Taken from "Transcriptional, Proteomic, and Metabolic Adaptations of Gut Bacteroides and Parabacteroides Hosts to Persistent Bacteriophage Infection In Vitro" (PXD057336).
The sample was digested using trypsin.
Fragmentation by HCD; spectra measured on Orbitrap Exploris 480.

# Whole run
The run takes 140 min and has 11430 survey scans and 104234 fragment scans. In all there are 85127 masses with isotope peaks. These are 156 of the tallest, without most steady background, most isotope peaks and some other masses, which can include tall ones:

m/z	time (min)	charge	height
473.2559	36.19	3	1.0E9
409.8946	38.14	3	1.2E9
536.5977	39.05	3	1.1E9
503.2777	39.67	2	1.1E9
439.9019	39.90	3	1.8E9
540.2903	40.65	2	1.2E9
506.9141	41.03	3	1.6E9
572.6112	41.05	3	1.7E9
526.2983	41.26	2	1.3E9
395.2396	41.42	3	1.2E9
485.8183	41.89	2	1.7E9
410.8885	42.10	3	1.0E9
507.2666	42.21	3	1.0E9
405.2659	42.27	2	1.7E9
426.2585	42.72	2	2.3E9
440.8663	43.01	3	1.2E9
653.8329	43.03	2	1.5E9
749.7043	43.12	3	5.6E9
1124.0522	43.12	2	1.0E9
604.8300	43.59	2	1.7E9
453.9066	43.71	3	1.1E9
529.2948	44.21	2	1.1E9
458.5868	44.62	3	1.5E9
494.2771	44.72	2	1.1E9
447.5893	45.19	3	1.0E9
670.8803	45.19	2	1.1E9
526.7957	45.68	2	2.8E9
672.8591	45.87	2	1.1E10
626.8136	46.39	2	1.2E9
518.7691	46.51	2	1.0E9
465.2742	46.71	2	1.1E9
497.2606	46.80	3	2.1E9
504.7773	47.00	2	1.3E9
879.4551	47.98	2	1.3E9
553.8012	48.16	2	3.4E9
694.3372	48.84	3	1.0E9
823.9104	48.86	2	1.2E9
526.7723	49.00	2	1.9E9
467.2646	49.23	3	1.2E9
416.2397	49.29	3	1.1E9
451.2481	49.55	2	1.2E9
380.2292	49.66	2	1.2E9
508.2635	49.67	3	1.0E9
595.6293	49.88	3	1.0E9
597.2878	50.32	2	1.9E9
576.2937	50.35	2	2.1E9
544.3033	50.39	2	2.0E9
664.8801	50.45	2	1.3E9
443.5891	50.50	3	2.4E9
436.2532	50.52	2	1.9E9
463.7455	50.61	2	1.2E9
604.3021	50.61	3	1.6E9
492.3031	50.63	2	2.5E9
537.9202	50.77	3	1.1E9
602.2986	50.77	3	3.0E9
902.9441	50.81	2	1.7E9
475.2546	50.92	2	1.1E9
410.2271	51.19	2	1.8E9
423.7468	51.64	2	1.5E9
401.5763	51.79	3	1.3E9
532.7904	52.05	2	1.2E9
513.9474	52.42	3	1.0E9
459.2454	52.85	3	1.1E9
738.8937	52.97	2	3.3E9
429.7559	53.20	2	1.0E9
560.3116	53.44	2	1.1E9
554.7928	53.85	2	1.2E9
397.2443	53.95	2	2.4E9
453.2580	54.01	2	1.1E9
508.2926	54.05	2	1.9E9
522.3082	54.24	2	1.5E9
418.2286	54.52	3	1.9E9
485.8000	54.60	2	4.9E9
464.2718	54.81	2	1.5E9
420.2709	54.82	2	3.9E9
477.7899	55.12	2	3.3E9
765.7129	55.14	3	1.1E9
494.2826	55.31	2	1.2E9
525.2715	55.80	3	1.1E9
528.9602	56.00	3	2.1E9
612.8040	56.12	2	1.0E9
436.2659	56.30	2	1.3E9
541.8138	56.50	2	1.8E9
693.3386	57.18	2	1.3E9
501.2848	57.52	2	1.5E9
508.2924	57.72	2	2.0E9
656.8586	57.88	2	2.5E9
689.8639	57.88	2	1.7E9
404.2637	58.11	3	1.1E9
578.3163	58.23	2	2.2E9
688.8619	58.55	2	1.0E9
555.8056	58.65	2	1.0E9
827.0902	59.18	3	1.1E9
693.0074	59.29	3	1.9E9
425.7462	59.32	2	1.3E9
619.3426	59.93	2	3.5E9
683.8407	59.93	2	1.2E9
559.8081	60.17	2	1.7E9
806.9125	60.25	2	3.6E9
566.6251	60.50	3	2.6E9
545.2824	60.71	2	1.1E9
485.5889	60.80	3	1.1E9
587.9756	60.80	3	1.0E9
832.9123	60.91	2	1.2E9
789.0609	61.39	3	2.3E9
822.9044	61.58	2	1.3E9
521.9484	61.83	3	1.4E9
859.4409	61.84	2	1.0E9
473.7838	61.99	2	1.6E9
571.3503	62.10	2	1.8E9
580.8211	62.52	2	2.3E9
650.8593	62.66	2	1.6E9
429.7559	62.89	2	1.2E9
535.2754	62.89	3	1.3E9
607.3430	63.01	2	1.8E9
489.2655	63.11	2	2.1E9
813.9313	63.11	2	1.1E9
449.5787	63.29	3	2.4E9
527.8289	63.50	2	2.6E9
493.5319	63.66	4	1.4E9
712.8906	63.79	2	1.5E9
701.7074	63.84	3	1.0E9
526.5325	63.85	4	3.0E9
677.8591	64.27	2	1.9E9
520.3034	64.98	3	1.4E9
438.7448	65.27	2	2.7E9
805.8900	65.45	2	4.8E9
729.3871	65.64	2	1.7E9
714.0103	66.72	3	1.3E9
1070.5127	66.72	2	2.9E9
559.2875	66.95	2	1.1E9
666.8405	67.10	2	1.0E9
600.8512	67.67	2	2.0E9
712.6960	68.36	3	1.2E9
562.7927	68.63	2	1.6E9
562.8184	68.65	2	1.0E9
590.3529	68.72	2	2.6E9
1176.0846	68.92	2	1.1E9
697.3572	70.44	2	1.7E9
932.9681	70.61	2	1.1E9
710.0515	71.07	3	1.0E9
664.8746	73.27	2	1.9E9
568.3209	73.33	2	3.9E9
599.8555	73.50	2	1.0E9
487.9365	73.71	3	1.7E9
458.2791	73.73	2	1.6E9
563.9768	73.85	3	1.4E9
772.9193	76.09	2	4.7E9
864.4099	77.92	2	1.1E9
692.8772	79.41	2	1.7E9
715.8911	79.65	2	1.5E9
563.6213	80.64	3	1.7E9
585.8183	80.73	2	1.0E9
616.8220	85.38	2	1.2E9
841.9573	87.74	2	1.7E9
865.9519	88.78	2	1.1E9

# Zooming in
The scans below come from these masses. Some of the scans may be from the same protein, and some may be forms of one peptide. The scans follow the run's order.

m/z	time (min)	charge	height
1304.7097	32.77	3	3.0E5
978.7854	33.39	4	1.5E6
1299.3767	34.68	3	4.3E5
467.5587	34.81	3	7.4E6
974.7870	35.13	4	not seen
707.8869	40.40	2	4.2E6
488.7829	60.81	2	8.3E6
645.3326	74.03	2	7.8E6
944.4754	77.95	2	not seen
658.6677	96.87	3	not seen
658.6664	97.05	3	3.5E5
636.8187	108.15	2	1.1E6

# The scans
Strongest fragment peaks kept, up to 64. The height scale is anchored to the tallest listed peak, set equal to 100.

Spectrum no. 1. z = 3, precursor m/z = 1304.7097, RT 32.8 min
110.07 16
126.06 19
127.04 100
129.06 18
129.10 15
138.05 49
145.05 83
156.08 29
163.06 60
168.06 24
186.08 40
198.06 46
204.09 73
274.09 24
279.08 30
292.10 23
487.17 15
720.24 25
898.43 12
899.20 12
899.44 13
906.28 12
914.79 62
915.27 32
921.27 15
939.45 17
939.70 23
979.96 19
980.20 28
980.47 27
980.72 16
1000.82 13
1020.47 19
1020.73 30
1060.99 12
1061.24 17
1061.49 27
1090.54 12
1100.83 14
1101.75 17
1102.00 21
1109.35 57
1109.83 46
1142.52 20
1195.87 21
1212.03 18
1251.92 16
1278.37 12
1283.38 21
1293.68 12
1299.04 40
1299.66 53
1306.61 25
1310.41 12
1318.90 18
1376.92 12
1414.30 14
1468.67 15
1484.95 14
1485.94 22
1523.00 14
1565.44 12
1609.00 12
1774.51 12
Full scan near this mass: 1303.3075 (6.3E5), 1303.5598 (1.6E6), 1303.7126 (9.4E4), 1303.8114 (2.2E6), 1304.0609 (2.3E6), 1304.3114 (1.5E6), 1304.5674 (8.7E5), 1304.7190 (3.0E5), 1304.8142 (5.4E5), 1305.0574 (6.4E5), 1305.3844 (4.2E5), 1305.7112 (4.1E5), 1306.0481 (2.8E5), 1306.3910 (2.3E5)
Candidates, best first:
  MM(+15.99)SGGGC(+57.02)SC(+57.02)GC(+57.02)DSC(+57.02)GDGC(+57.02)GDGC(+57.02)GDHDHEGC(+57.02)GC(+57.02)GC(+57.02)NH 60%
  M(+15.99)MSGGGC(+57.02)SC(+57.02)GC(+57.02)DSC(+57.02)GDGC(+57.02)GDGC(+57.02)GDHDHEGC(+57.02)GC(+57.02)GC(+57.02)NH 25%
The fragments leave the site open.
Protein: Peptidyl-prolyl cis-trans isomerase (DWX27_18920, A0A412P214, Bacteroides intestinalis)
Peak identities (top candidate): y16^2 at 914.79; y20^2 at 1109.35; parent-NH3^3 at 1299.04; b2 at 279.08; y1 at 156.08; y12^2 at 720.24; parent-CH4SO^3 at 1283.38; y24^2 at 1318.90; y34^3 at 1212.03; imm H at 110.07; y8 at 921.27; y4 at 487.17; y20-NH3^2 at 1100.83; y27^2 at 1484.95; y18^2 at 1000.82; y16-NH3^2 at 906.28

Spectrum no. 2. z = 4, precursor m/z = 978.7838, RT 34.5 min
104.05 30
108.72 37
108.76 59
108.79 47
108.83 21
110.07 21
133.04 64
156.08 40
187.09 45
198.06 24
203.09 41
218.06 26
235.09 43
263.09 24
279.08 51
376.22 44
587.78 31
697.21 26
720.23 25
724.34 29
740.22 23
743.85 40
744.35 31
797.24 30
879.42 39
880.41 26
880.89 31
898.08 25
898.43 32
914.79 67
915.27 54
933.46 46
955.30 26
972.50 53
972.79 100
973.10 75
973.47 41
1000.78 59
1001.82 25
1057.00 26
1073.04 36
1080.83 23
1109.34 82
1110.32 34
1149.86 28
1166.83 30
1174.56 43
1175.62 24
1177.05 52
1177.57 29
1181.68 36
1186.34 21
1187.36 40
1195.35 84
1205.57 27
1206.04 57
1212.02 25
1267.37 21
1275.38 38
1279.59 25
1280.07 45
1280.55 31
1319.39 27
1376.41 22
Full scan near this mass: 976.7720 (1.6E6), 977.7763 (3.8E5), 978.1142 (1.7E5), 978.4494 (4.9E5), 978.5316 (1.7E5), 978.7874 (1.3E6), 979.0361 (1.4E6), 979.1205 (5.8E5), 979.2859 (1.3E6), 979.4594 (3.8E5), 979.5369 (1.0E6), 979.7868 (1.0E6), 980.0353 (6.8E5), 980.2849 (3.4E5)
Candidates, best first:
  MM(+15.99)SGGGC(+57.02)SC(+57.02)GC(+57.02)DSC(+57.02)GDGC(+57.02)GDGC(+57.02)GDHDHEGC(+57.02)GC(+57.02)GC(+57.02)NH 45%
  M(+15.99)MSGGGC(+57.02)SC(+57.02)GC(+57.02)DSC(+57.02)GDGC(+57.02)GDGC(+57.02)GDHDHEGC(+57.02)GC(+57.02)GC(+57.02)NH 45%
The fragments leave the site open.
Protein: Peptidyl-prolyl cis-trans isomerase (DWX27_18920, A0A412P214, Bacteroides intestinalis)
Peak identities (top candidate): y22^2 at 1195.35; y20^2 at 1109.34; y16^2 at 914.79; imm C(cam) at 133.04; b2 at 279.08; y1 at 156.08; y10 at 1187.36; y23^2 at 1275.38; y21^2 at 1166.83; imm M at 104.05; y22^3 at 797.24; b7 at 697.21; y12^2 at 720.23; y34^3 at 1212.02; y19^2 at 1080.83; y25^2 at 1376.41; imm H at 110.07; y22-H2O^2 at 1186.34

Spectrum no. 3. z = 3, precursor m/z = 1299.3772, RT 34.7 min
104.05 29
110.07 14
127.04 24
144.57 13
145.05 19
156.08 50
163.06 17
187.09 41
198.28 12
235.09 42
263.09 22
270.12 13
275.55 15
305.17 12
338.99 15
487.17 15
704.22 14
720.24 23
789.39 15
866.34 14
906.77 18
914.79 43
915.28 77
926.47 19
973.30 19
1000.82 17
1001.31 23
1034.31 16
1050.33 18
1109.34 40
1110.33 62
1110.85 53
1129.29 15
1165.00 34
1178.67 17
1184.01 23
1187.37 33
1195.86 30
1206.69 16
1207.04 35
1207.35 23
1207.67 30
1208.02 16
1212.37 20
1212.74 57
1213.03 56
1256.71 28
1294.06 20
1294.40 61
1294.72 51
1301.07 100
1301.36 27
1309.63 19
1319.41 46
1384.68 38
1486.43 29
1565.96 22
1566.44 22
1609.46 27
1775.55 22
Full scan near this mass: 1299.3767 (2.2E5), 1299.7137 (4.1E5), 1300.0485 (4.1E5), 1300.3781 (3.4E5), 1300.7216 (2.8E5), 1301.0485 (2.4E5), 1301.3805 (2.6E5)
Candidates, best first:
  MMSGGGC(+57.02)SC(+57.02)GC(+57.02)DSC(+57.02)GDGC(+57.02)GDGC(+57.02)GDHDHEGC(+57.02)GC(+57.02)GC(+57.02)NH 90%
Protein: Peptidyl-prolyl cis-trans isomerase (DWX27_18920, A0A412P214, Bacteroides intestinalis)
Peak identities: y1 at 156.08; y16^2 at 914.79; a2 at 235.09; y20^2 at 1109.34; y10 at 1187.37; imm M at 104.05; y12^2 at 720.24; b2 at 263.09; y9 at 1050.33; y18^2 at 1000.82; y4 at 487.17; y6 at 704.22; imm H at 110.07; y2 at 270.12

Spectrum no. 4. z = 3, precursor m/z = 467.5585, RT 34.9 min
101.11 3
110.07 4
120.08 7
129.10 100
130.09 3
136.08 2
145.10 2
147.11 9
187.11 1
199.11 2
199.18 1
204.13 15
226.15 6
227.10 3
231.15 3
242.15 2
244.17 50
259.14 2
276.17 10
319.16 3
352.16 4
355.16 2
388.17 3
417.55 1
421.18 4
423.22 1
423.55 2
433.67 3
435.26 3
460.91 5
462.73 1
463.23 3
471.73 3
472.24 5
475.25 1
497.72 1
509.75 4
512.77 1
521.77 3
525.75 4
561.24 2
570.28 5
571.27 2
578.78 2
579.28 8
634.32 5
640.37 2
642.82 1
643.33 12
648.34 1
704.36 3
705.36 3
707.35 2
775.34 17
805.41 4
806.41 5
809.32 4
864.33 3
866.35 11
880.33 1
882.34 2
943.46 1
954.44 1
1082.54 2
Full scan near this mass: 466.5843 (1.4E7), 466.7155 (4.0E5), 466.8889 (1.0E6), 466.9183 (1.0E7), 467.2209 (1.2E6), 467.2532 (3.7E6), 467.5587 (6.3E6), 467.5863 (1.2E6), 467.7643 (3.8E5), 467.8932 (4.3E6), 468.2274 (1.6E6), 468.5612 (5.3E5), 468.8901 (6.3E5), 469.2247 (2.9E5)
Candidates, best first:
  SVYDTKM(+15.99)GALDGK 60%
  another sequence or form 40%
Protein: Cell surface protein (GAN75_22345, A0A7J5JJX4, Bacteroides thetaiotaomicron), if the peptide is right
Peak identities: y1-H2O at 129.10; y2 at 204.13; y1 at 147.11; b7^2 at 421.18; y1-NH3 at 130.09; imm K at 101.11; y3 at 319.16; imm Y at 136.08; b2 at 187.11

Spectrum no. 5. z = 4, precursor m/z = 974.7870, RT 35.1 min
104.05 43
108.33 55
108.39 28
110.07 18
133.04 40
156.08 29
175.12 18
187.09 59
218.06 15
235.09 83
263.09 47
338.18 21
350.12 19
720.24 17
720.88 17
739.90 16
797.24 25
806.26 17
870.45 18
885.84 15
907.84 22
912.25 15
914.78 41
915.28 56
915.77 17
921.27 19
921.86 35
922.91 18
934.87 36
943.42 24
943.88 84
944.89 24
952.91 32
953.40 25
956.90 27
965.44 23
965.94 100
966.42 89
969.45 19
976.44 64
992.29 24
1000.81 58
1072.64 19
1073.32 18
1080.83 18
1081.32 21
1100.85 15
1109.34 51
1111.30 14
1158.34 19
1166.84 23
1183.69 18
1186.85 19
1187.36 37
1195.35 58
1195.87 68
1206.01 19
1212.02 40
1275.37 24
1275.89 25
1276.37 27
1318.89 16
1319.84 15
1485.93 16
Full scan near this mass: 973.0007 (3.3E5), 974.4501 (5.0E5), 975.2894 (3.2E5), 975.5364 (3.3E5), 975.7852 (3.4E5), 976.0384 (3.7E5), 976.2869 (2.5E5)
The same neutral mass as scan 3, in a different charge state and at about the same time. The peaks in common include scan 3's b2, y1, y10, y12^2, y16^2, y18^2 and y20^2.
Candidates, best first:
  MMSGGGC(+57.02)SC(+57.02)GC(+57.02)DSC(+57.02)GDGC(+57.02)GDGC(+57.02)GDHDHEGC(+57.02)GC(+57.02)GC(+57.02)NH 90%
Protein: Peptidyl-prolyl cis-trans isomerase (DWX27_18920, A0A412P214, Bacteroides intestinalis)
Peak identities: a2 at 235.09; y18^2 at 1000.81; y22^2 at 1195.35; y16^2 iso1 at 915.28; y20^2 at 1109.34; b2 at 263.09; imm M at 104.05; y16^2 at 914.78; imm C(cam) at 133.04; y34^3 at 1212.02; y10 at 1187.36; y1 at 156.08; y22^3 at 797.24; y23^2 at 1275.37; y18-NH3^2 at 992.29; y21^2 at 1166.84; y22-NH3^2 at 1186.85; y8 at 921.27; y29^3 at 1072.64; b3 at 350.12; y21-NH3^2 at 1158.34; y19^2 at 1080.83; imm H at 110.07; y14^2 at 806.26; y12^2 at 720.24; y19^3 at 720.88; y24^2 at 1318.89; y20^3 at 739.90

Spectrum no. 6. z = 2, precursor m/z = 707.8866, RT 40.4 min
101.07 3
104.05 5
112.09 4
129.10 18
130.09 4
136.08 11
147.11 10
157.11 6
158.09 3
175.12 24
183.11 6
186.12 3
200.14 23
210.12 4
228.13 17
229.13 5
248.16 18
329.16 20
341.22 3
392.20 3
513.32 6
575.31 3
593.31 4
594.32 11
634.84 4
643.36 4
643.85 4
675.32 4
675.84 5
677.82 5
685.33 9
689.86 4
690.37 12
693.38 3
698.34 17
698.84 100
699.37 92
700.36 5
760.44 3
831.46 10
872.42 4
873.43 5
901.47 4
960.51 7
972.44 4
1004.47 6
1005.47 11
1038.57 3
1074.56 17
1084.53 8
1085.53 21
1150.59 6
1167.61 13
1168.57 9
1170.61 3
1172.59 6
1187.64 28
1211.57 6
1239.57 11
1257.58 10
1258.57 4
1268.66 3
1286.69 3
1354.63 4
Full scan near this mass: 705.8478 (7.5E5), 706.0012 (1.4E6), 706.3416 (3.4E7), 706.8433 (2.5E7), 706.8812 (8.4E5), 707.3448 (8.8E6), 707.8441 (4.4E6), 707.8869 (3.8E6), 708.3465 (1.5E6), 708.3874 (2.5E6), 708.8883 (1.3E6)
Candidates, best first:
  QVLNEANRIETK 99%
Protein: Restriction endonuclease (DWX27_07580, A0AAQ0RTW8, Bacteroides intestinalis)
Peak identities: parent-NH3^2 at 699.37; y10 at 1187.64; a2 at 200.14; y2 at 248.16; y1-H2O at 129.10; b2 at 228.13; y9 at 1074.56; b10 at 1167.61; y10^2 at 594.32; y7 at 831.46; y1 at 147.11; y8 at 960.51; b10-NH3 at 1150.59; y11^2 at 643.85; b2-H2O at 210.12; imm R-NH3 at 112.09; y1-NH3 at 130.09; b11^2 at 634.84; b3 at 341.22; y10-NH3 at 1170.61; b10-H2O^2 at 575.31; b9 at 1038.57; a1 at 101.07; b11 at 1268.66; y11 at 1286.69

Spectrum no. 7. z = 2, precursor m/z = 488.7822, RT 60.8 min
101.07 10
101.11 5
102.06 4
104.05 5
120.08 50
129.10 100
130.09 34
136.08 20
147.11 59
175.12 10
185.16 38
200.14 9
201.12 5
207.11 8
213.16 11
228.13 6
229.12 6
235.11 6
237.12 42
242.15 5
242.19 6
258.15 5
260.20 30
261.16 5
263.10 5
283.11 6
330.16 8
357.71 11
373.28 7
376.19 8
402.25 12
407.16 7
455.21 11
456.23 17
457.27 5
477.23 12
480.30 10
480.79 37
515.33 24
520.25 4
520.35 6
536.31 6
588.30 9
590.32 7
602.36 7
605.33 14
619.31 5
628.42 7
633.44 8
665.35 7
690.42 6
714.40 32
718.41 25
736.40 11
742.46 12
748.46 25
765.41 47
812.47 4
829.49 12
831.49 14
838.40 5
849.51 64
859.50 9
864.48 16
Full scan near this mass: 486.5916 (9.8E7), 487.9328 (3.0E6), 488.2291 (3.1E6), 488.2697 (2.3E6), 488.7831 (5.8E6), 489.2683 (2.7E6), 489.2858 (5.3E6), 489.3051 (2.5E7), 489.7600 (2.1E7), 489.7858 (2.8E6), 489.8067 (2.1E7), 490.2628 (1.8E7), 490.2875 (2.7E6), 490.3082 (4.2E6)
Candidates, best first:
  FSNIILNR 90%
Protein: Restriction endonuclease (DWX27_07580, A0AAQ0RTW8, Bacteroides intestinalis)
Peak identities: imm F at 120.08; y4 at 515.33; y6 at 742.46; y7 at 829.49; y3 at 402.25; y1 at 175.12; a2 at 207.11; y5 at 628.42; b2 at 235.11; y7-NH3 at 812.47
Likely also present: KTDLFILK (2+), giving y1 at 147.11; y2 at 260.20; y3 at 373.28; y4 at 520.35; b5 at 605.33; b6 at 718.41; y6 at 748.46; b7 at 831.49; y7 at 849.51

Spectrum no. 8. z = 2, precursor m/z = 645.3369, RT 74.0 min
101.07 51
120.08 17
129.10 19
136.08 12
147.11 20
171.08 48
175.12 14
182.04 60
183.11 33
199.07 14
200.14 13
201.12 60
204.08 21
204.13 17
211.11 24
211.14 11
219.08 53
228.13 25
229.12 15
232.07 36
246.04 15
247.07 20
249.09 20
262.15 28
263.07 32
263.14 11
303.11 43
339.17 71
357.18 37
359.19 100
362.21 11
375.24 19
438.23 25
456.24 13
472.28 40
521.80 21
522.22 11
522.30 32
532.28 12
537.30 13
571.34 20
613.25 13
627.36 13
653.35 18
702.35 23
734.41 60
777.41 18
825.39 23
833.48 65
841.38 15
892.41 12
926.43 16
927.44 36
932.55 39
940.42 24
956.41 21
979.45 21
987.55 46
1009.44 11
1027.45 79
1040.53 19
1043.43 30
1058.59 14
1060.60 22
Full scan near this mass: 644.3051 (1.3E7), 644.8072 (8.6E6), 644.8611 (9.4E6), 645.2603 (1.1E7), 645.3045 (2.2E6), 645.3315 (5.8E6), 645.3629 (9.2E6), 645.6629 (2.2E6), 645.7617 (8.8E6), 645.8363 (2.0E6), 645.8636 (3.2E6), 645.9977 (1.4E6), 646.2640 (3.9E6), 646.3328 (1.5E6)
Candidates, best first:
  C(+57.02)AAPLLFDTPGK 90%
Protein: Restriction endonuclease (DWX27_07580, A0AAQ0RTW8, Bacteroides intestinalis)
Peak identities: y9 at 987.55; b3 at 303.11; b2 at 232.07; a2 at 204.08; y1 at 147.11; y1-H2O at 129.10; y2 at 204.13; imm F at 120.08; y10 at 1058.59

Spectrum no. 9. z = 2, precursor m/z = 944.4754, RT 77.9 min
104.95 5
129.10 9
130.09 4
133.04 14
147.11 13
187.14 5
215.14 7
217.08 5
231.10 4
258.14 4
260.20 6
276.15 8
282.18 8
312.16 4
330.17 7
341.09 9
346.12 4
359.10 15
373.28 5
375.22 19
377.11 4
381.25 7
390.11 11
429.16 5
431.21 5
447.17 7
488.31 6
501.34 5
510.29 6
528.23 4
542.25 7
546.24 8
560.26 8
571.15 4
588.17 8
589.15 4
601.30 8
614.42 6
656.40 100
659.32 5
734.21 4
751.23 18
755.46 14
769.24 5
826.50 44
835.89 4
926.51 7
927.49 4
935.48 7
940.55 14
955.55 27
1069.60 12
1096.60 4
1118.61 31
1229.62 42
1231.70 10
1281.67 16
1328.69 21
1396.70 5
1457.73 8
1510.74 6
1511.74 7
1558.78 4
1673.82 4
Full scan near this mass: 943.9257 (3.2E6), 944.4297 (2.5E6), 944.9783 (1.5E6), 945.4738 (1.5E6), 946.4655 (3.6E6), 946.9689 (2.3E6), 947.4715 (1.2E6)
Candidates, best first:
  ITDTEVC(+57.02)ENPDLQLLK 99%
Protein: Restriction endonuclease (DWX27_07580, A0AAQ0RTW8, Bacteroides intestinalis)
Peak identities: y7 at 826.50; y10 at 1229.62; y11 at 1328.69; imm C(cam) at 133.04; y8 at 940.55; y1 at 147.11; y9 at 1069.60; y1-H2O at 129.10; b5 at 560.26; y12 at 1457.73; int(TDTE) at 447.17; b2 at 215.14; b5-H2O at 542.25; b3 at 330.17; y2 at 260.20; y5 at 614.42; a2 at 187.14; b6 at 659.32; y4 at 501.34; y3 at 373.28; b4 at 431.21; y14 at 1673.82; int(DTE) at 346.12; b3-H2O at 312.16; y13 at 1558.78; y1-NH3 at 130.09

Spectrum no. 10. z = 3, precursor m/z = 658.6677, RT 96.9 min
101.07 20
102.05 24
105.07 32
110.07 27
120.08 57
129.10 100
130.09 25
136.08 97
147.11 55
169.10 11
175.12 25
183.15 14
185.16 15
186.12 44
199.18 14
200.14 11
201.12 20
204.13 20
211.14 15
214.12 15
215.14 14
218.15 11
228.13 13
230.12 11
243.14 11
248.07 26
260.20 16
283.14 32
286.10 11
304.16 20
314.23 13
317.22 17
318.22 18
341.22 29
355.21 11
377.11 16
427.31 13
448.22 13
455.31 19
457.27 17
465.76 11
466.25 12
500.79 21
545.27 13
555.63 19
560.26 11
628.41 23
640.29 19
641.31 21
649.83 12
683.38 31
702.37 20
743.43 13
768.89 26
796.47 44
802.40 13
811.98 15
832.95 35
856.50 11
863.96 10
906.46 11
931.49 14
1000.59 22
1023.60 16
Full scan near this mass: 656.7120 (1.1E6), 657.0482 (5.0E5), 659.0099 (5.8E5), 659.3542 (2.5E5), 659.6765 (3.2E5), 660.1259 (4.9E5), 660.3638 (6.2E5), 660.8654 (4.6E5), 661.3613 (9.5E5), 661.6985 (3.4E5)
Candidates, best first:
  SC(+57.02)ELEGFQNILSQLHAK 90%
Protein: Putative metallophosphoesterase (BILFYP9_01266, A0A6N2SXB6, Bacteroides intestinalis)
Peak identities: y1-H2O at 129.10; imm F at 120.08; y1 at 147.11; y7 at 796.47; y6 at 683.38; int(NIL) at 341.22; imm H at 110.07; b2 at 248.07; y1-NH3 at 130.09; imm E at 102.05; y2-NH3 at 201.12; imm Q at 101.07; y9 at 1023.60; b3 at 377.11; y3 at 355.21; y2-H2O at 200.14; y2 at 218.15; y15^2 at 863.96

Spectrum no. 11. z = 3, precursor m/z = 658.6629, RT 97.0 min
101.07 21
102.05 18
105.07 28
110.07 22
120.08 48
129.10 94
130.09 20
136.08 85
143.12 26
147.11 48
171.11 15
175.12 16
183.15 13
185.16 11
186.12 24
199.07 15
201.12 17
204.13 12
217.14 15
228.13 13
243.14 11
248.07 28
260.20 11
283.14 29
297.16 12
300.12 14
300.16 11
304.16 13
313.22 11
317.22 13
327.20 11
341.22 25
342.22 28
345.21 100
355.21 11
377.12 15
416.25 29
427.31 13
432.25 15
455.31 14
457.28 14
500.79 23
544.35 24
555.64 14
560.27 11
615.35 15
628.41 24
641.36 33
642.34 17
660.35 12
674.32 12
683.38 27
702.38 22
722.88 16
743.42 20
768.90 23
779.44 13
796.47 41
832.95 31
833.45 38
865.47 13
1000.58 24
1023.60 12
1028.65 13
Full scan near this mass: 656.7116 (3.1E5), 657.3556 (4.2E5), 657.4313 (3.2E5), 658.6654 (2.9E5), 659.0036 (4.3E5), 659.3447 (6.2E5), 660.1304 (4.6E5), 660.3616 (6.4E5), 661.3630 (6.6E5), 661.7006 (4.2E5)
Same precursor as scan 10 and at about the same time. The peaks in common include that scan's b2, b3, y1, y3, y6, y7 and y9.
Candidates, best first:
  SC(+57.02)ELEGFQNILSQLHAK 90%
Protein: Putative metallophosphoesterase (BILFYP9_01266, A0A6N2SXB6, Bacteroides intestinalis)
Peak identities: y1-H2O at 129.10; y1 at 147.11; imm F at 120.08; y7 at 796.47; b2 at 248.07; y6 at 683.38; int(NIL) at 341.22; imm H at 110.07; imm Q at 101.07; y1-NH3 at 130.09; imm E at 102.05; y2-NH3 at 201.12; b3 at 377.12; y7-NH3 at 779.44; y9 at 1023.60; int(LEG) at 300.16; y3 at 355.21

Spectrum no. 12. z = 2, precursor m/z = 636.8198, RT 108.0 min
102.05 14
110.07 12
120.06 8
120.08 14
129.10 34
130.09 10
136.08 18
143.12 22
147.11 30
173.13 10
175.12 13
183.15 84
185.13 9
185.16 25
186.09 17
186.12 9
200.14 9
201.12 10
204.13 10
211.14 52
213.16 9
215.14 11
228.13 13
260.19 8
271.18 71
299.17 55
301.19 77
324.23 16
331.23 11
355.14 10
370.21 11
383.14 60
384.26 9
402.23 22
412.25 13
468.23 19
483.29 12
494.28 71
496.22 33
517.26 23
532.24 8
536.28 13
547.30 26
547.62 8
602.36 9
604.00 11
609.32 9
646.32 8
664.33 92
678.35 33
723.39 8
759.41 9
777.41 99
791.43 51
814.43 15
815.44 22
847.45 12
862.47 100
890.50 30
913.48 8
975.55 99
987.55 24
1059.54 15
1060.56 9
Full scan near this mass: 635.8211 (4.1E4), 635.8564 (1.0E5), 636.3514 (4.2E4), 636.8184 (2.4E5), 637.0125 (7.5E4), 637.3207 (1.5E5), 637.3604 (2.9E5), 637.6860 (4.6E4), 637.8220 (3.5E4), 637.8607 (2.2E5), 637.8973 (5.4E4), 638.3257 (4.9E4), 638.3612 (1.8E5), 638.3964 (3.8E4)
Compared with scan 8, this peptide measures about 17.03 Da lighter. Shared peaks include scan 8's y1, y2 and y9.
Candidates, best first:
  C(+39.99)AAPLLFDTPGK 70%
  another sequence or form 30%
Protein: Restriction endonuclease (DWX27_07580, A0AAQ0RTW8, Bacteroides intestinalis), if the peptide is right
Peak identities: y7 at 777.41; y6 at 664.33; y3 at 301.19; y9^2 at 494.28; b4 at 383.14; y1-H2O at 129.10; b5 at 496.22; y1 at 147.11; y8 at 890.50; y9 at 987.55; y5 at 517.26; y4 at 402.23; a5 at 468.23; int(PLL) at 324.23; imm F at 120.08; a4 at 355.14; y1-NH3 at 130.09; y2 at 204.13; y2-H2O at 186.12; y6-H2O at 646.32

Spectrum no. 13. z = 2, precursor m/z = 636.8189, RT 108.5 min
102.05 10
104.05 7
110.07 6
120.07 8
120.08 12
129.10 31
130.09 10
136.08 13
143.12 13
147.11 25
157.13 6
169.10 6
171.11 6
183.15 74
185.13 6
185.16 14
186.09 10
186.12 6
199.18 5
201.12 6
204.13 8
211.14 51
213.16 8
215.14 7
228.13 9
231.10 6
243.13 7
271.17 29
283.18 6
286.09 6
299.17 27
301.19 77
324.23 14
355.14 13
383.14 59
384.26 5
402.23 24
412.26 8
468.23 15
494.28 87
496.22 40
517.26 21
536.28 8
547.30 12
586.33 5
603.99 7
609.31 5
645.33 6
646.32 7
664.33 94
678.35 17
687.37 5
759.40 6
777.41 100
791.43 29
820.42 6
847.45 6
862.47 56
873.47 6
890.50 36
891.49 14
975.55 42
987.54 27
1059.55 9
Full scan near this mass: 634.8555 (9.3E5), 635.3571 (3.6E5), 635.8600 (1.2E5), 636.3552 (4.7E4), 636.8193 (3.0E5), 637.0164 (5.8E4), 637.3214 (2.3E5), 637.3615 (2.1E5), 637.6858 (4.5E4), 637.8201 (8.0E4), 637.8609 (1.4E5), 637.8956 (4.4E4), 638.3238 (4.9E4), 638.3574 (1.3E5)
Against scan 8, the neutral mass is about 17.04 Da lighter. The peaks in common include scan 8's y1, y2 and y9.
Candidates, best first:
  C(+39.99)AAPLLFDTPGK 70%
  another sequence or form 30%
Protein: Restriction endonuclease (DWX27_07580, A0AAQ0RTW8, Bacteroides intestinalis), if the peptide is right
Peak identities: y7 at 777.41; y6 at 664.33; y9^2 at 494.28; y3 at 301.19; int(PL-CO) at 183.15; b4 at 383.14; int(PL) at 211.14; b5 at 496.22; y8 at 890.50; y1-H2O at 129.10; y9 at 987.54; y1 at 147.11; y4 at 402.23; y5 at 517.26; a5 at 468.23; int(PLL) at 324.23; a4 at 355.14; imm F at 120.08; y1-NH3 at 130.09; y2 at 204.13; y6-H2O at 646.32; y3-H2O at 283.18; y7-H2O at 759.40; y2-H2O at 186.12; b3 at 286.09; int(AP) at 169.10; y8-NH3 at 873.47; int(PLLFDT) at 687.37; b6 at 609.31; int(PLLFD) at 586.33

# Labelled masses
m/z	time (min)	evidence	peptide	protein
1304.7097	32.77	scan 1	MM(+15.99)SGGGC(+57.02)SC(+57.02)GC(+57.02)DSC(+57.02)GDGC(+57.02)GDGC(+57.02)GDHDHEGC(+57.02)GC(+57.02)GC(+57.02)NH (site uncertain)	Peptidyl-prolyl cis-trans isomerase (A0A412P214)
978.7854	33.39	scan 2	MM(+15.99)SGGGC(+57.02)SC(+57.02)GC(+57.02)DSC(+57.02)GDGC(+57.02)GDGC(+57.02)GDHDHEGC(+57.02)GC(+57.02)GC(+57.02)NH (site uncertain)	Peptidyl-prolyl cis-trans isomerase (A0A412P214)
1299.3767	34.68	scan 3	MMSGGGC(+57.02)SC(+57.02)GC(+57.02)DSC(+57.02)GDGC(+57.02)GDGC(+57.02)GDHDHEGC(+57.02)GC(+57.02)GC(+57.02)NH	Peptidyl-prolyl cis-trans isomerase (A0A412P214)
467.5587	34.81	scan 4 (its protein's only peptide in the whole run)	SVYDTKM(+15.99)GALDGK (uncertain)	Cell surface protein (A0A7J5JJX4), if the peptide is right (rests on one peptide)
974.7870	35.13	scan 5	MMSGGGC(+57.02)SC(+57.02)GC(+57.02)DSC(+57.02)GDGC(+57.02)GDGC(+57.02)GDHDHEGC(+57.02)GC(+57.02)GC(+57.02)NH	Peptidyl-prolyl cis-trans isomerase (A0A412P214)
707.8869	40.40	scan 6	QVLNEANRIETK	Restriction endonuclease (A0AAQ0RTW8)
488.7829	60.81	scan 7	FSNIILNR	Restriction endonuclease (A0AAQ0RTW8)
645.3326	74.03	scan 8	C(+57.02)AAPLLFDTPGK	Restriction endonuclease (A0AAQ0RTW8)
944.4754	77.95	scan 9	ITDTEVC(+57.02)ENPDLQLLK	Restriction endonuclease (A0AAQ0RTW8)
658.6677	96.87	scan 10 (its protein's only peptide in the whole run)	SC(+57.02)ELEGFQNILSQLHAK	Putative metallophosphoesterase (A0A6N2SXB6) (rests on one peptide)
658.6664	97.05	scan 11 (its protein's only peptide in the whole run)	SC(+57.02)ELEGFQNILSQLHAK	Putative metallophosphoesterase (A0A6N2SXB6) (rests on one peptide)
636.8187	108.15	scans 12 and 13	C(+39.99)AAPLLFDTPGK (uncertain)	Restriction endonuclease (A0AAQ0RTW8), if the peptide is right

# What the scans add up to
- Scans 6, 7, 8 and 9: 4 peptides of Restriction endonuclease (DWX27_07580, A0AAQ0RTW8, Bacteroides intestinalis). These scans cover residues 43-54, 194-209, 243-250 and 321-332 of its 396 residues. Scans 12 and 13 may belong here too.